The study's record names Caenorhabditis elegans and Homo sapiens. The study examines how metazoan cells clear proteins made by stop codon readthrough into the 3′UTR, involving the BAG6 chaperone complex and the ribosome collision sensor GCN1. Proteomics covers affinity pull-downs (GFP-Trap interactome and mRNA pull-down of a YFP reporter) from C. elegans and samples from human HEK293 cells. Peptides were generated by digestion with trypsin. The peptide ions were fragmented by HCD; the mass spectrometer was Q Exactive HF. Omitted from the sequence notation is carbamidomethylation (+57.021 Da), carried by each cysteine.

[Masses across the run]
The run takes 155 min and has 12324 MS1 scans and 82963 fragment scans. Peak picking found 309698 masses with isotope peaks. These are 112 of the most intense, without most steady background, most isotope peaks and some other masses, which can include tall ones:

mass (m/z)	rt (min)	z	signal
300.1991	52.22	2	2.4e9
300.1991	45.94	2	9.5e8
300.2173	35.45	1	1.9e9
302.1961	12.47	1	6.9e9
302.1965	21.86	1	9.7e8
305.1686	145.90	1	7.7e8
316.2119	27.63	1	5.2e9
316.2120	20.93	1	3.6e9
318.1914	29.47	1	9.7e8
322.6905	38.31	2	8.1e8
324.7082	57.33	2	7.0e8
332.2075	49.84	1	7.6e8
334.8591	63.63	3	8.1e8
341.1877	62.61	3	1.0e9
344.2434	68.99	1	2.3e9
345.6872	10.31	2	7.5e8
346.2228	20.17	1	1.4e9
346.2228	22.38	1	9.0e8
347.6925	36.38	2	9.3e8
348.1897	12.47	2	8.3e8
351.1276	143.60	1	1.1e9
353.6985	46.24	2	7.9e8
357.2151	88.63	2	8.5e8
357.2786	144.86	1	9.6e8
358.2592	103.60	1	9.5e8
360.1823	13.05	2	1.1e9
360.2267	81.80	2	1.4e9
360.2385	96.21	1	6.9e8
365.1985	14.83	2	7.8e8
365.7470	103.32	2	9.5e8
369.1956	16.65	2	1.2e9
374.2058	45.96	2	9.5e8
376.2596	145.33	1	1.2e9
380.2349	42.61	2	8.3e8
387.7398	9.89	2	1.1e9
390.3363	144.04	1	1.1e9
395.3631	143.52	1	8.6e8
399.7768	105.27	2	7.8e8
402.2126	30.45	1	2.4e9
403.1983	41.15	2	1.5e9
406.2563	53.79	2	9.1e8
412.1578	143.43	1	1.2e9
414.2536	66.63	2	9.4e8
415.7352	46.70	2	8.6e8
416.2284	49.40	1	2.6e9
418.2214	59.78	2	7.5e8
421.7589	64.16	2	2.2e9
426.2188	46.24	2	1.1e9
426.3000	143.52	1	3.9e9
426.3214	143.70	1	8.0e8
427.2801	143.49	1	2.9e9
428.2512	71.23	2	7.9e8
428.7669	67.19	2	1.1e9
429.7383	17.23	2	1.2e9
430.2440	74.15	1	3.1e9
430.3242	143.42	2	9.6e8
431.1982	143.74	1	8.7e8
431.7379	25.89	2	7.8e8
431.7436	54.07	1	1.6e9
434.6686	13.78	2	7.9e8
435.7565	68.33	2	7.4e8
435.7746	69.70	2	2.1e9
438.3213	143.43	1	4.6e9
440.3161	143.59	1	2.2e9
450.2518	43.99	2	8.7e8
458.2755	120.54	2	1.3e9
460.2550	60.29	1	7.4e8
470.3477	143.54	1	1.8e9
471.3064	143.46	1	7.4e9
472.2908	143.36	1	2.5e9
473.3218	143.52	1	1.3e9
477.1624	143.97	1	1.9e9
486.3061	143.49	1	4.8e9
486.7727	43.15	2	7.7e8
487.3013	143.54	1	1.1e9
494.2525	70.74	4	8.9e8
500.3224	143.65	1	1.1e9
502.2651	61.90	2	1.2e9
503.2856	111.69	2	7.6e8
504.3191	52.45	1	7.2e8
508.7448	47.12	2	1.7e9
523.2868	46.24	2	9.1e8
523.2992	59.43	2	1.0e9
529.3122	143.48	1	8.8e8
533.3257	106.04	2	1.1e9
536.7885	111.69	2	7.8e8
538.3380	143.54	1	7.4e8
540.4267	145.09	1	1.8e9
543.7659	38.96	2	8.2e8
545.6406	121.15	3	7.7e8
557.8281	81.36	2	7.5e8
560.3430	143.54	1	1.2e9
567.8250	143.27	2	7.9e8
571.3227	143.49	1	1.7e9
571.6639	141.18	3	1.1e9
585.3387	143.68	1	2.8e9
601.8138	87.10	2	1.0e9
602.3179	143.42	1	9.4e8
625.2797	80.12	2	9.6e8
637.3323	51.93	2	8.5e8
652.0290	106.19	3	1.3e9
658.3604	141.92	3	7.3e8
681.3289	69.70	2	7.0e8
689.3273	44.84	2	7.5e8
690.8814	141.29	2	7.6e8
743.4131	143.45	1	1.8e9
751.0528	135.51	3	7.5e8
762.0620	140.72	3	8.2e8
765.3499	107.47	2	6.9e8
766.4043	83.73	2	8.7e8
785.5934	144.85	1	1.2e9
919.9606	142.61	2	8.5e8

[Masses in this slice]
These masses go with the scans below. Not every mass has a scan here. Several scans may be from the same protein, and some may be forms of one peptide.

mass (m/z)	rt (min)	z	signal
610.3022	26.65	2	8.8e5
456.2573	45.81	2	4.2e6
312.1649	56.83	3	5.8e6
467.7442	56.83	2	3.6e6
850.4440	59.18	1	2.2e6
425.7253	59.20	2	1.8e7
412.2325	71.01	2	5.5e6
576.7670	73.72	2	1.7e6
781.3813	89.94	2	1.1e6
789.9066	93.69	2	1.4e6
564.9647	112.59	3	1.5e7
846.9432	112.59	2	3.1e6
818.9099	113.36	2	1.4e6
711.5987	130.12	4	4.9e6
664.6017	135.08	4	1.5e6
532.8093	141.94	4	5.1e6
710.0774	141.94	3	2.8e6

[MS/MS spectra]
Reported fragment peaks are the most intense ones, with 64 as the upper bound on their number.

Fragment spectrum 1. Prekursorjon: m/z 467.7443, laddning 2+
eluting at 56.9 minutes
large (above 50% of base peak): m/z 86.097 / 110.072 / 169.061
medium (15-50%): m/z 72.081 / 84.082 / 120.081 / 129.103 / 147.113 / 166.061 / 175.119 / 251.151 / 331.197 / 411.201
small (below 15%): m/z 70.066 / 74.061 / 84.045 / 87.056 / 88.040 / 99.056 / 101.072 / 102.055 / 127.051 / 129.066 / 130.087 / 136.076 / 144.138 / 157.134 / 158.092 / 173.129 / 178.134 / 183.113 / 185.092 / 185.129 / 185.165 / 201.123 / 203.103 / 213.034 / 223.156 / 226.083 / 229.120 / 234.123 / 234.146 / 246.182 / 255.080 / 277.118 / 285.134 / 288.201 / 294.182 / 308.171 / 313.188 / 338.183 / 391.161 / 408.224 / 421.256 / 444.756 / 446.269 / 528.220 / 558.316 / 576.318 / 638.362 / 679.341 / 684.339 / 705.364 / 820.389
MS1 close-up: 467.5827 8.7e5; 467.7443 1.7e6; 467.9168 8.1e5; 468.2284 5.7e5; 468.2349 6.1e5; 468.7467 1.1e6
Assignments:
84.045: imm. E-18
84.082: imm. K-17
86.097: imm. L/I
87.056: imm. N
102.055: imm. E
110.072: imm. H
120.081: imm. F
129.103: y1-18
130.087: y1-17
147.113: y1
223.156: a2
251.151: b2
277.118: int(FE)
285.134: int(HF)
294.182: y2
391.161: int(FEN)
408.224: y3
411.201: y6^2
528.220: int(HFEN)
684.339: y5
Assignment: IHFENFK [highly likely]
Protein: Galectin (lec-11, Q94215)

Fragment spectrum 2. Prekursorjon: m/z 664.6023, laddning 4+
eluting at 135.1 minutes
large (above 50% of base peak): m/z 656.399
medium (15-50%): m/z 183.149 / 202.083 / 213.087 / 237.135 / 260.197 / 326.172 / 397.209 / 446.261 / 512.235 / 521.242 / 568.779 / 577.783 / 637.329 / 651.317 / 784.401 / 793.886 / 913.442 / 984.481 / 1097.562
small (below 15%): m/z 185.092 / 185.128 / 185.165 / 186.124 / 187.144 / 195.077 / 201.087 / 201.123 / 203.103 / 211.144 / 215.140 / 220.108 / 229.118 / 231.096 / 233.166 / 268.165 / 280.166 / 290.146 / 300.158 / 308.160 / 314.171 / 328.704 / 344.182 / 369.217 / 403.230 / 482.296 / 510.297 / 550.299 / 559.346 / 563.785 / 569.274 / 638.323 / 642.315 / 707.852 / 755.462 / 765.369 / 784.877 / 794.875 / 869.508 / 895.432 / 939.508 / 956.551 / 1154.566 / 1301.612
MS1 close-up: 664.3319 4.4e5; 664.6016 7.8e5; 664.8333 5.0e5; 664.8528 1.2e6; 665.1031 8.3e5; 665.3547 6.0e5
Assignments:
183.149: int(PI-28)
185.092: int(TT-18)
201.123: int(SI)
202.083: int(SN)
203.103: int(TT)
211.144: int(PI)
229.118: int(ID)
237.135: b2
260.197: y2
268.165: int(PIG)
300.158: int(IGE)
328.704: y6^2
397.209: int(PIGE)
446.261: y4
512.235: b9-18^2
521.242: b9^2
559.346: y5
568.779: b10-18^2
569.274: b10-17^2
577.783: b10^2
642.315: b11-18^2
651.317: b11^2
656.399: y6
707.852: b12^2
755.462: y7
765.369: b13^2
784.877: b14-18^2
793.886: b14^2
869.508: y8
939.508: y9-17
956.551: y9
1154.566: b10
1301.612: b11
Assignment: VHTTYSHQSIFIDGISNVPIGEIK [almost certain]
Protein: Piwi domain-containing protein (vsra-1, A0ACB0XJX6)
Probably mixed in: ETLAEFSFIDR, charge 2, m/z 664.33; its peaks: b2 231.096, y2 290.146, b3 344.182, y3 403.230, y4 550.299, y5 637.329, y6 784.401, y7 913.442, y8 984.481, y9 1097.562

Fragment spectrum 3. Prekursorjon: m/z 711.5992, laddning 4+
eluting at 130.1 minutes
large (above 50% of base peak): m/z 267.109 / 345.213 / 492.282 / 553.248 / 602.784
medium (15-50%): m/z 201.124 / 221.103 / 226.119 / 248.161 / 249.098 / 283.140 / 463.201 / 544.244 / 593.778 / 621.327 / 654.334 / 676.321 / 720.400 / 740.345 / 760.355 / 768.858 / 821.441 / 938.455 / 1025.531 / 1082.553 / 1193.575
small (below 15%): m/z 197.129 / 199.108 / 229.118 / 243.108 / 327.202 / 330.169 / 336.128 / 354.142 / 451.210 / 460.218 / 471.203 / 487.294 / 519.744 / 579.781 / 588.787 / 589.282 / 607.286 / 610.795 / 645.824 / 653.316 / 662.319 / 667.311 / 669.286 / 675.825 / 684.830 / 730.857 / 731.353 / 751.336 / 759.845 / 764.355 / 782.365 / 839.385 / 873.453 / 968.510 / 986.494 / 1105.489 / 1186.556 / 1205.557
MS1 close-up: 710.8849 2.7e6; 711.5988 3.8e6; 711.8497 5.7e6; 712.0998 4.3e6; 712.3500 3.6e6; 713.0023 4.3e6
Assignments:
199.108: int(PT)
201.124: int(TV)
226.119: int(PQ)
229.118: int(VE)
243.108: int(QGG)
248.161: y2
249.098: b2-18
267.109: b2
283.140: int(QGP)
327.202: y3-18
330.169: int(TVE)
336.128: b3-18
345.213: y3
354.142: b3
451.210: b12^3
460.218: b8^2
492.282: y4
544.244: b10-18^2
553.248: b10^2
593.778: b11-18^2
602.784: b11^2
621.327: y5
645.824: y12-17^2
654.334: y12^2
667.311: b12-18^2
669.286: b6
676.321: b12^2
720.400: y6
740.345: b13^2
759.845: b14-18^2
764.355: b7-18
768.858: b14^2
782.365: b7
821.441: y7
968.510: y8
1025.531: y9
1082.553: y10
1105.489: b10
1186.556: b11-18
1193.575: y11-17
Assignment: EHSSVEIHGEVFQGPQGGFTVEFPTK [almost certain]
Protein: Galectin (lec-11, Q94215)

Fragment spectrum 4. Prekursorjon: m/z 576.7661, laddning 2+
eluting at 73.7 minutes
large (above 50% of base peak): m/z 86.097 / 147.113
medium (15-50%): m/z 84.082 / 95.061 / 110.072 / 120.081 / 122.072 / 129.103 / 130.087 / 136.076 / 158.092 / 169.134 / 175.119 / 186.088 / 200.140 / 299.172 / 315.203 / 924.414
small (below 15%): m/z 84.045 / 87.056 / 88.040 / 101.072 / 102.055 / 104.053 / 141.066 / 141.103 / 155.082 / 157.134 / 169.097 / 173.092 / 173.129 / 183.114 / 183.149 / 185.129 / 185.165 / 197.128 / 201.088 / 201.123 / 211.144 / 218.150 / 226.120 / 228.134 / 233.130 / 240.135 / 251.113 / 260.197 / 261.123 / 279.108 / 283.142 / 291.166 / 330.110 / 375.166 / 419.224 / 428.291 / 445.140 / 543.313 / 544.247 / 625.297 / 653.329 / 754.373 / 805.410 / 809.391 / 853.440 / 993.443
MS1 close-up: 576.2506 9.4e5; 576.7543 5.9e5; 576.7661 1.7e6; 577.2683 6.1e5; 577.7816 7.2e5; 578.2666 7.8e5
Assignments:
84.045: imm. E-18
84.082: imm. K-17
86.097: imm. L/I
88.040: imm. D
102.055: a1
104.053: imm. M
120.081: imm. F
129.103: y1-18
130.087: y1-17
147.113: y1
173.092: a2
200.140: y2-18
201.088: b2
201.123: y2-17
218.150: y2
315.203: y3
330.110: b3-18
428.291: y4
445.140: b4-18
543.313: y5
805.410: y7
Assignment: EAM[+15.9949]DFDLPAK [almost certain]
Protein: Small, acid-soluble spore protein gamma-type (CELE_F54B8.4, H9G342)

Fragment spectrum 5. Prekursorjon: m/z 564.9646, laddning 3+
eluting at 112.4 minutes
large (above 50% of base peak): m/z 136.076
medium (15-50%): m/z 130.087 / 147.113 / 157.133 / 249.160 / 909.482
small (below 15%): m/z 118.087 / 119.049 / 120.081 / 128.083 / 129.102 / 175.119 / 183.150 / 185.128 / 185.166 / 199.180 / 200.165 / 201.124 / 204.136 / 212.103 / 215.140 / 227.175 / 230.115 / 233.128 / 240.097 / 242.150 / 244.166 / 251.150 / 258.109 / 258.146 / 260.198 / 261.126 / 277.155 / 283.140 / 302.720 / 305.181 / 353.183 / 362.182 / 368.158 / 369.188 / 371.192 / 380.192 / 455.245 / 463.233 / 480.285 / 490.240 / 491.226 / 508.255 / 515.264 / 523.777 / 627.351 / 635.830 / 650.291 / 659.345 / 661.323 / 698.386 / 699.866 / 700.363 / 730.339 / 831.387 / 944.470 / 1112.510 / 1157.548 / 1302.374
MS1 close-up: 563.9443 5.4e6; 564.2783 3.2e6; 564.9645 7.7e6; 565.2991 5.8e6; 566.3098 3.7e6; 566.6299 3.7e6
Assignments:
120.081: imm. F
129.102: y1-18
130.087: y1-17
136.076: imm. Y
147.113: y1
212.103: int(PN)
230.115: int(QE-28)
240.097: int(QE-18)
242.150: int(LQ)
249.160: a2
251.150: int(LH)
258.109: int(QE)
260.198: y2
277.155: b2
283.140: int(PNA)
353.183: int(LQE-18)
362.182: int(ELH-18)
371.192: int(LQE)
380.192: int(ELH)
455.245: y8^2
480.285: y4
508.255: int(QELH)
515.264: y9-17^2
523.777: y9^2
627.351: y5
635.830: y11-18^2
650.291: int(PNAFGY)
698.386: y6
699.866: y12-18^2
700.363: y12-17^2
909.482: y8
Assignment: YLQELHPNAFGYIK [almost certain]
Protein: LRRCT domain-containing protein (lron-7, A0A4V0IJI7)

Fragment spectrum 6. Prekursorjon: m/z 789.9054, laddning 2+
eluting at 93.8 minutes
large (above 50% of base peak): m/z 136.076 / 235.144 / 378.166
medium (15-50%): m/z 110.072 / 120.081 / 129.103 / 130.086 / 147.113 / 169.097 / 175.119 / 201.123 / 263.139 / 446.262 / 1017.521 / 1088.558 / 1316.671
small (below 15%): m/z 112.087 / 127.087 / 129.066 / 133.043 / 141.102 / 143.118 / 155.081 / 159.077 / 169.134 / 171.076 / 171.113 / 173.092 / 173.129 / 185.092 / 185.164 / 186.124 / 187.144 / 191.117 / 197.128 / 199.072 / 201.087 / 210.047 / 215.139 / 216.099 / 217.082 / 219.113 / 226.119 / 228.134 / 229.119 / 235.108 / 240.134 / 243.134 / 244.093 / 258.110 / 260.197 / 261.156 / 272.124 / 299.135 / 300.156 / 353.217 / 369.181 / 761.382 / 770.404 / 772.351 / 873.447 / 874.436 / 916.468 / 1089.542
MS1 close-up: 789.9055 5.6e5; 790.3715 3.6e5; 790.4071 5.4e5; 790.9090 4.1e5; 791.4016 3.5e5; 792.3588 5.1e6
Assignments:
129.103: y1-18
130.086: y1-17
136.076: imm. Y
147.113: y1
155.081: int(AT-18)
173.092: int(AT)
201.123: int(DI-28)
215.139: int(EL-28)
229.119: int(DI)
235.144: a2
243.134: int(EL)
258.110: int(EQ)
260.197: y2
263.139: b2
300.156: int(DIA)
378.166: b3
446.262: y4
770.404: y7-17
916.468: y8
1017.521: y9
1088.558: y10
1316.671: y12
Assignment: YVDIATEQNVGELK [almost certain]
Protein: Protein ced-11 (ced-11, P34641)

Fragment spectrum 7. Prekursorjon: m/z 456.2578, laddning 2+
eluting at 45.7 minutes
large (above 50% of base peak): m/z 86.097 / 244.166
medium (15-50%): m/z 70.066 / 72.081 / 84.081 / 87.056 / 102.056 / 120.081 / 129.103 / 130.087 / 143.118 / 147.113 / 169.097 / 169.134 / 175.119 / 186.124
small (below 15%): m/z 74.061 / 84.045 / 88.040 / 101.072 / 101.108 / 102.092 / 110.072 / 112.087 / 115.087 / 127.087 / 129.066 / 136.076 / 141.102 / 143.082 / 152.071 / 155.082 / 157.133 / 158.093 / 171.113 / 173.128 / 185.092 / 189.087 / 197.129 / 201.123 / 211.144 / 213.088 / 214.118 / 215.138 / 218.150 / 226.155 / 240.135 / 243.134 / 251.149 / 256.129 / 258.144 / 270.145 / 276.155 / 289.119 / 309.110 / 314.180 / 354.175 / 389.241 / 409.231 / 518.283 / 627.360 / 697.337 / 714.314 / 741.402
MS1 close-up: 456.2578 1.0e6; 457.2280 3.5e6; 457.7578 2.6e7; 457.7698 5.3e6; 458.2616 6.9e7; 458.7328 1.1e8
Assignments:
70.066: imm. P
84.045: imm. Q-17
86.097: imm. L/I
87.056: imm. N
101.072: imm. Q
112.087: imm. R-17
143.118: a2
158.093: y1-17
171.113: b2
175.119: y1
314.180: y5^2
627.360: y5
741.402: y6
Assignment: GINPNQLR [more likely than not]
Protein: Piwi domain-containing protein (vsra-1, A0ACB0XJX6), if the peptide is right

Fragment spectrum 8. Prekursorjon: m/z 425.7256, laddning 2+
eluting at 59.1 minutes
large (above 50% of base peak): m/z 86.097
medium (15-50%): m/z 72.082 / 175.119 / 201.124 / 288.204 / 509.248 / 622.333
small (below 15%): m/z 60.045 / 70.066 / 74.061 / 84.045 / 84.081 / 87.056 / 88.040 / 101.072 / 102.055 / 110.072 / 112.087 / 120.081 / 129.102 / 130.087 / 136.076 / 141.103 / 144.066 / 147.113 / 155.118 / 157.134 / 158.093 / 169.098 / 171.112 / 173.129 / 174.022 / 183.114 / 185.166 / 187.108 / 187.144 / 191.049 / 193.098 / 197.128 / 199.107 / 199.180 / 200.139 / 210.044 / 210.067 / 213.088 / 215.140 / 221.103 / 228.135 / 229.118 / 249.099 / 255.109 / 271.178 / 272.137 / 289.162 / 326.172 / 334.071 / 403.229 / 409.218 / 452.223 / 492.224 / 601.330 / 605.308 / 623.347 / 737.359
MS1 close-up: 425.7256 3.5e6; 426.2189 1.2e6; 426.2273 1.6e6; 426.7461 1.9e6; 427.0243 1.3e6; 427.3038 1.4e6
Assignments:
86.097: imm. L/I
87.056: imm. N
88.040: imm. D
112.087: imm. R-17
136.076: imm. Y
158.093: y1-17
171.112: int(LG)
175.119: y1
201.124: a2
229.118: b2
272.137: y2-17
289.162: y2
452.223: y3
492.224: y4-17
509.248: y4
605.308: y5-17
622.333: y5
737.359: y6
Assignment: LDLGYNR [almost certain]
Protein: LRRCT domain-containing protein (lron-7, A0A4V0IJI7) (or a close relative)

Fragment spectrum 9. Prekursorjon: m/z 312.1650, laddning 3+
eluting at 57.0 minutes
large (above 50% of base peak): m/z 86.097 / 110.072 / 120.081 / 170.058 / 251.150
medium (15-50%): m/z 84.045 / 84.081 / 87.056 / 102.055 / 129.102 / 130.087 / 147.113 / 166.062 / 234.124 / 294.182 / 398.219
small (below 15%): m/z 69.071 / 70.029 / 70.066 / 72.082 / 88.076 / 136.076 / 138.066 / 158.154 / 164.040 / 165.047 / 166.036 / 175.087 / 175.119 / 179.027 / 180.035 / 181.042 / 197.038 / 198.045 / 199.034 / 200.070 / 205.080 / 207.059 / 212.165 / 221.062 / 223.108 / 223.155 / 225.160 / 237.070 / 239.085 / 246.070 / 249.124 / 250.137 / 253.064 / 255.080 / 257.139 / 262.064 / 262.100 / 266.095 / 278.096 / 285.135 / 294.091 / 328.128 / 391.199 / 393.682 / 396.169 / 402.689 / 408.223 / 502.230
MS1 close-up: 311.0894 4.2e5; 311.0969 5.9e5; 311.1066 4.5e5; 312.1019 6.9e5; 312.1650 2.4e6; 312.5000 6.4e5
Same neutral mass as scan 1, at another charge and at about the same time. Recurring here: that scan's b2, y1, y2 and y3.
Assignments:
84.045: imm. E-18
84.081: imm. K-17
86.097: imm. L/I
87.056: imm. N
102.055: imm. E
110.072: imm. H
120.081: imm. F
129.102: y1-18
130.087: y1-17
147.113: y1
223.155: a2
251.150: b2
257.139: int(HF-28)
285.135: int(HF)
294.182: y2
391.199: y3-17
398.219: b3
402.689: y6-17^2
408.223: y3
Assignment: IHFENFK [almost certain]
Protein: Galectin (lec-11, Q94215)

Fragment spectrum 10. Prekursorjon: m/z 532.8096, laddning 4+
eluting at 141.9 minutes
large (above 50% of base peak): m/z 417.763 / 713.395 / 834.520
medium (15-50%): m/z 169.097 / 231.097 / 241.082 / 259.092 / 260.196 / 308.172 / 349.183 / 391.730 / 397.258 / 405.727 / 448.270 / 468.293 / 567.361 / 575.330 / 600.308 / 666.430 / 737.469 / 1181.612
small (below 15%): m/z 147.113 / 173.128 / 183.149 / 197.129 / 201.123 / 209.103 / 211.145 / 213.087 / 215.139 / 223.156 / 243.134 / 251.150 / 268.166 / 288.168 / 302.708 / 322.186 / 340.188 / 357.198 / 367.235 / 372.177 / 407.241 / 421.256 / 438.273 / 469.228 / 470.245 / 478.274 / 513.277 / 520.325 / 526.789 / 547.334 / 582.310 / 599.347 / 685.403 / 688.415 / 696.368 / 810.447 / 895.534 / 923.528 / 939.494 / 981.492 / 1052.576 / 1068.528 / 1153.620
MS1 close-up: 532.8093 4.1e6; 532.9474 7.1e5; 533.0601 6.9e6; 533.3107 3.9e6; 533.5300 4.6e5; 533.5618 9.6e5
Assignments:
147.113: y1
169.097: int(PA)
173.128: a2
183.149: int(PL-28)
201.123: b2
209.103: int(AH)
211.145: int(PL)
215.139: int(LE-28)
223.156: int(HL-28)
231.097: int(EE-28)
241.082: int(EE-18)
243.134: int(LE)
251.150: int(HL)
259.092: int(EE)
260.196: y2
268.166: int(PAV)
308.172: int(VAH)
322.186: int(AHL)
340.188: int(PLE)
357.198: b6^2
367.235: int(PAVV)
372.177: int(LEE)
397.258: y3
405.727: b7^2
407.241: int(VVAH)
417.763: y8^2
421.256: int(VAHL)
438.273: int(PAVVA)
468.293: y4
469.228: int(PLEE)
513.277: int(LREN)
526.789: b9^2
567.361: y5
575.330: int(PAVVAH)
582.310: b10-18^2
599.347: b5
666.430: y6
685.403: a6
713.395: b6
737.469: y7
810.447: b7
834.520: y8
895.534: a8
923.528: b8
1052.576: b9
1153.620: a10
1181.612: b10
Assignment: LSLRENPLEEIPAVVAHLK [almost certain]
Protein: LRRCT domain-containing protein (lron-7, A0A4V0IJI7)

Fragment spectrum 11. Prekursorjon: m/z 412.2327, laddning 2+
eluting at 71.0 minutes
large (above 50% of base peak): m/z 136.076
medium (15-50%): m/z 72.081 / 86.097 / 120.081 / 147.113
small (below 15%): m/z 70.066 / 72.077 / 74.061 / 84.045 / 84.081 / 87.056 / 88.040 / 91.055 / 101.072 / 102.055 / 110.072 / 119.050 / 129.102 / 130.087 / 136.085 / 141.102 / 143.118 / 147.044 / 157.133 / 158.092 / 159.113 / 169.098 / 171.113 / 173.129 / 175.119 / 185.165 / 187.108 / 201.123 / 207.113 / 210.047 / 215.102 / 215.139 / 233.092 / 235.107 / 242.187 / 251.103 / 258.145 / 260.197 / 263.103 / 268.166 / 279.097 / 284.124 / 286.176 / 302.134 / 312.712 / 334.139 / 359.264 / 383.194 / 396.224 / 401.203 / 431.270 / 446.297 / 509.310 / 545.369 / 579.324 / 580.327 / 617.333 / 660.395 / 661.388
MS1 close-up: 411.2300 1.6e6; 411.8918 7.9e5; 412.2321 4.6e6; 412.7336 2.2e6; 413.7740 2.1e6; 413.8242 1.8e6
Assignments:
72.081: imm. V
84.081: imm. K-17
86.097: imm. L/I
88.040: imm. D
129.102: y1-18
130.087: y1-17
136.076: imm. Y
147.113: y1
159.113: int(VS-28)
169.098: int(VS-18)
187.108: int(VS)
215.102: int(DV)
215.139: y4-17^2
242.187: y2-18
251.103: a2
260.197: y2
268.166: int(VSV-18)
279.097: b2
284.124: int(DVS-18)
286.176: int(VSV)
302.134: int(DVS)
359.264: y3
401.203: int(DVSV)
446.297: y4
545.369: y5
660.395: y6
Assignment: YDVSVLK [almost certain]
Protein: Piwi domain-containing protein (vsra-1, A0ACB0XJX6)

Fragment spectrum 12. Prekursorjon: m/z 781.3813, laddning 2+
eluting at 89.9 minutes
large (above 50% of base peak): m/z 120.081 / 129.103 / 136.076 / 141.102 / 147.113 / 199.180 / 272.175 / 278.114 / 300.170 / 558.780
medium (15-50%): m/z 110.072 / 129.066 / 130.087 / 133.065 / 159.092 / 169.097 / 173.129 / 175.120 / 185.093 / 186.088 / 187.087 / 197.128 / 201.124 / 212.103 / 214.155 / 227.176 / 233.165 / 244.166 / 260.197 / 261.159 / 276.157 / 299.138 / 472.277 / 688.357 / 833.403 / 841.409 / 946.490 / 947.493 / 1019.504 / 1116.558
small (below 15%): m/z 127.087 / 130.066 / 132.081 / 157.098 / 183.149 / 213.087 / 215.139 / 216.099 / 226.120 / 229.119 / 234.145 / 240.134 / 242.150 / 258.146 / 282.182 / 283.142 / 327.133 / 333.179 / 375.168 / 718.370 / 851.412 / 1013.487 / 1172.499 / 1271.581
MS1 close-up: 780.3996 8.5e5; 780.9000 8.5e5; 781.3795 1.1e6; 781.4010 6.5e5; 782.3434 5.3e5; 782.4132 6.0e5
Assignments:
129.103: y1-18
130.087: y1-17
136.076: imm. Y
147.113: y1
199.180: a2
227.176: b2
258.146: y2-18
276.157: y2
333.179: y3
1172.499: y10
1271.581: y11-64
Assignment: LIYYEEGTM[+15.9949]IGEK [more likely than not]
Protein: Smad protein daf-8 (daf-8, Q21733), if the peptide is right

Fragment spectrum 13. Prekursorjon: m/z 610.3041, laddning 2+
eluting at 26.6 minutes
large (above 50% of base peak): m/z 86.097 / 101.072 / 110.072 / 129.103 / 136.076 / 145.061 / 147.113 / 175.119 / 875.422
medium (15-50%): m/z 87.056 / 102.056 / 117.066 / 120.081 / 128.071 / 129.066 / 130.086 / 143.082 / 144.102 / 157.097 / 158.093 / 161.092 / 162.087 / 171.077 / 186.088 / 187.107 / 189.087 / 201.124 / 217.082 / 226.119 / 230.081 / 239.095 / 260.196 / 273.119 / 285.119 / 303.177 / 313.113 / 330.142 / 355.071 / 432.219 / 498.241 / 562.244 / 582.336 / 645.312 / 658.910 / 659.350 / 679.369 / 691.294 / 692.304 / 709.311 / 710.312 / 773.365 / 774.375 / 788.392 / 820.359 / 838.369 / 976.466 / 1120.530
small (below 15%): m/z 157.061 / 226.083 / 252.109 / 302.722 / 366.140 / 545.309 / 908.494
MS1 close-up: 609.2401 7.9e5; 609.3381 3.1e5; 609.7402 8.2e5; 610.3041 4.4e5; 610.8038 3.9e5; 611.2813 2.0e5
Assignments:
86.097: imm. L/I
87.056: imm. N
101.072: imm. Q
102.056: imm. E
129.103: a2
157.097: b2
158.093: y1-17
175.119: y1
226.119: b3-18
303.177: y2
432.219: y3
545.309: y4
659.350: y5
788.392: b8
875.422: y7
976.466: y8
1120.530: y10
Assignment: VGSTSENIEQR [highly likely]
Protein: RNA helicase (vbh-1, Q65XX1)

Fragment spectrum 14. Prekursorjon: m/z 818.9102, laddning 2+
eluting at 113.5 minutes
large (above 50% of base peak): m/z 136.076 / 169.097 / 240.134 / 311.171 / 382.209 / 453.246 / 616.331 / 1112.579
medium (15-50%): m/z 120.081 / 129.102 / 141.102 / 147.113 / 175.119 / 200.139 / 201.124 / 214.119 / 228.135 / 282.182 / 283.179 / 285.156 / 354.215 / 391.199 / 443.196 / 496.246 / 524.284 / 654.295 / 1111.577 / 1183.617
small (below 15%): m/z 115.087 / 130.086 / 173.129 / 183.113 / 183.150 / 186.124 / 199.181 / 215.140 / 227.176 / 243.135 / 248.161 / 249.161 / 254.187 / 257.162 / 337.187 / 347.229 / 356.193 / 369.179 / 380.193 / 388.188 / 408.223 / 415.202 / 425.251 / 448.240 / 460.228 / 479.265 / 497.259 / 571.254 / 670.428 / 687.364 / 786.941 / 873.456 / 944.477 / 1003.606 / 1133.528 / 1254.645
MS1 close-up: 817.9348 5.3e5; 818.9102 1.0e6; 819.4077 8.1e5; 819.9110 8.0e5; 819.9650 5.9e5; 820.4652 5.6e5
Assignments:
129.102: y1-18
130.086: y1-17
136.076: imm. Y
147.113: y1
200.139: a2
228.135: b2
347.229: y3
391.199: b3
1133.528: y10
Assignment: NLYLEENGDEISIK [about even]
Protein: Translation initiation factor eIF2B subunit epsilon (eif-2bepsilon, Q18994), if the peptide is right

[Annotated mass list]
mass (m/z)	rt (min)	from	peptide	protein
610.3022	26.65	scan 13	VGSTSENIEQR	vbh-1
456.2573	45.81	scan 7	GINPNQLR (uncertain)	vsra-1, if the peptide is right
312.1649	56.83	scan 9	IHFENFK	lec-11
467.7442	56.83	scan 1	IHFENFK	lec-11
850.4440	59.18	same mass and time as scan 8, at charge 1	LDLGYNR	lron-7 (or a close relative)
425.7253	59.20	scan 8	LDLGYNR	lron-7 (or a close relative)
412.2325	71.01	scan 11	YDVSVLK	vsra-1
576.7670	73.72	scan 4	EAM[+15.9949]DFDLPAK	Small, acid-soluble spore protein gamma-type (H9G342)
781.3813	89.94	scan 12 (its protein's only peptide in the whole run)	LIYYEEGTM[+15.9949]IGEK (uncertain)	daf-8, if the peptide is right (rests on one peptide)
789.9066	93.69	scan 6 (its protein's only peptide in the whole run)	YVDIATEQNVGELK	ced-11 (rests on one peptide)
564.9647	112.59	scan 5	YLQELHPNAFGYIK	lron-7
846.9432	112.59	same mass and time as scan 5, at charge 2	YLQELHPNAFGYIK	lron-7
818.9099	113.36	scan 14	NLYLEENGDEISIK (uncertain)	eif-2bepsilon, if the peptide is right
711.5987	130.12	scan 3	EHSSVEIHGEVFQGPQGGFTVEFPTK	lec-11
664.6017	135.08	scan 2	VHTTYSHQSIFIDGISNVPIGEIK	vsra-1
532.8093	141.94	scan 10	LSLRENPLEEIPAVVAHLK	lron-7
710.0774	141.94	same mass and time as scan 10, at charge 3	LSLRENPLEEIPAVVAHLK	lron-7

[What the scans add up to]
- Scans 1, 3 and 9: 2 peptides of Galectin (lec-11, Q94215). These scans cover residues 22-47 and 138-144 of its 232 residues.
- Scans 2 and 11: 2 peptides of Piwi domain-containing protein (vsra-1, A0ACB0XJX6). These scans cover residues 106-112 and 338-361 of its 946 residues. Scan 7 may belong here too.
- Scans 5, 8 and 10: 3 peptides of LRRCT domain-containing protein (lron-7, A0A4V0IJI7). These scans cover residues 305-311, 377-395 and 456-469 of its 633 residues. 1 of the peptides could also come from a close relative.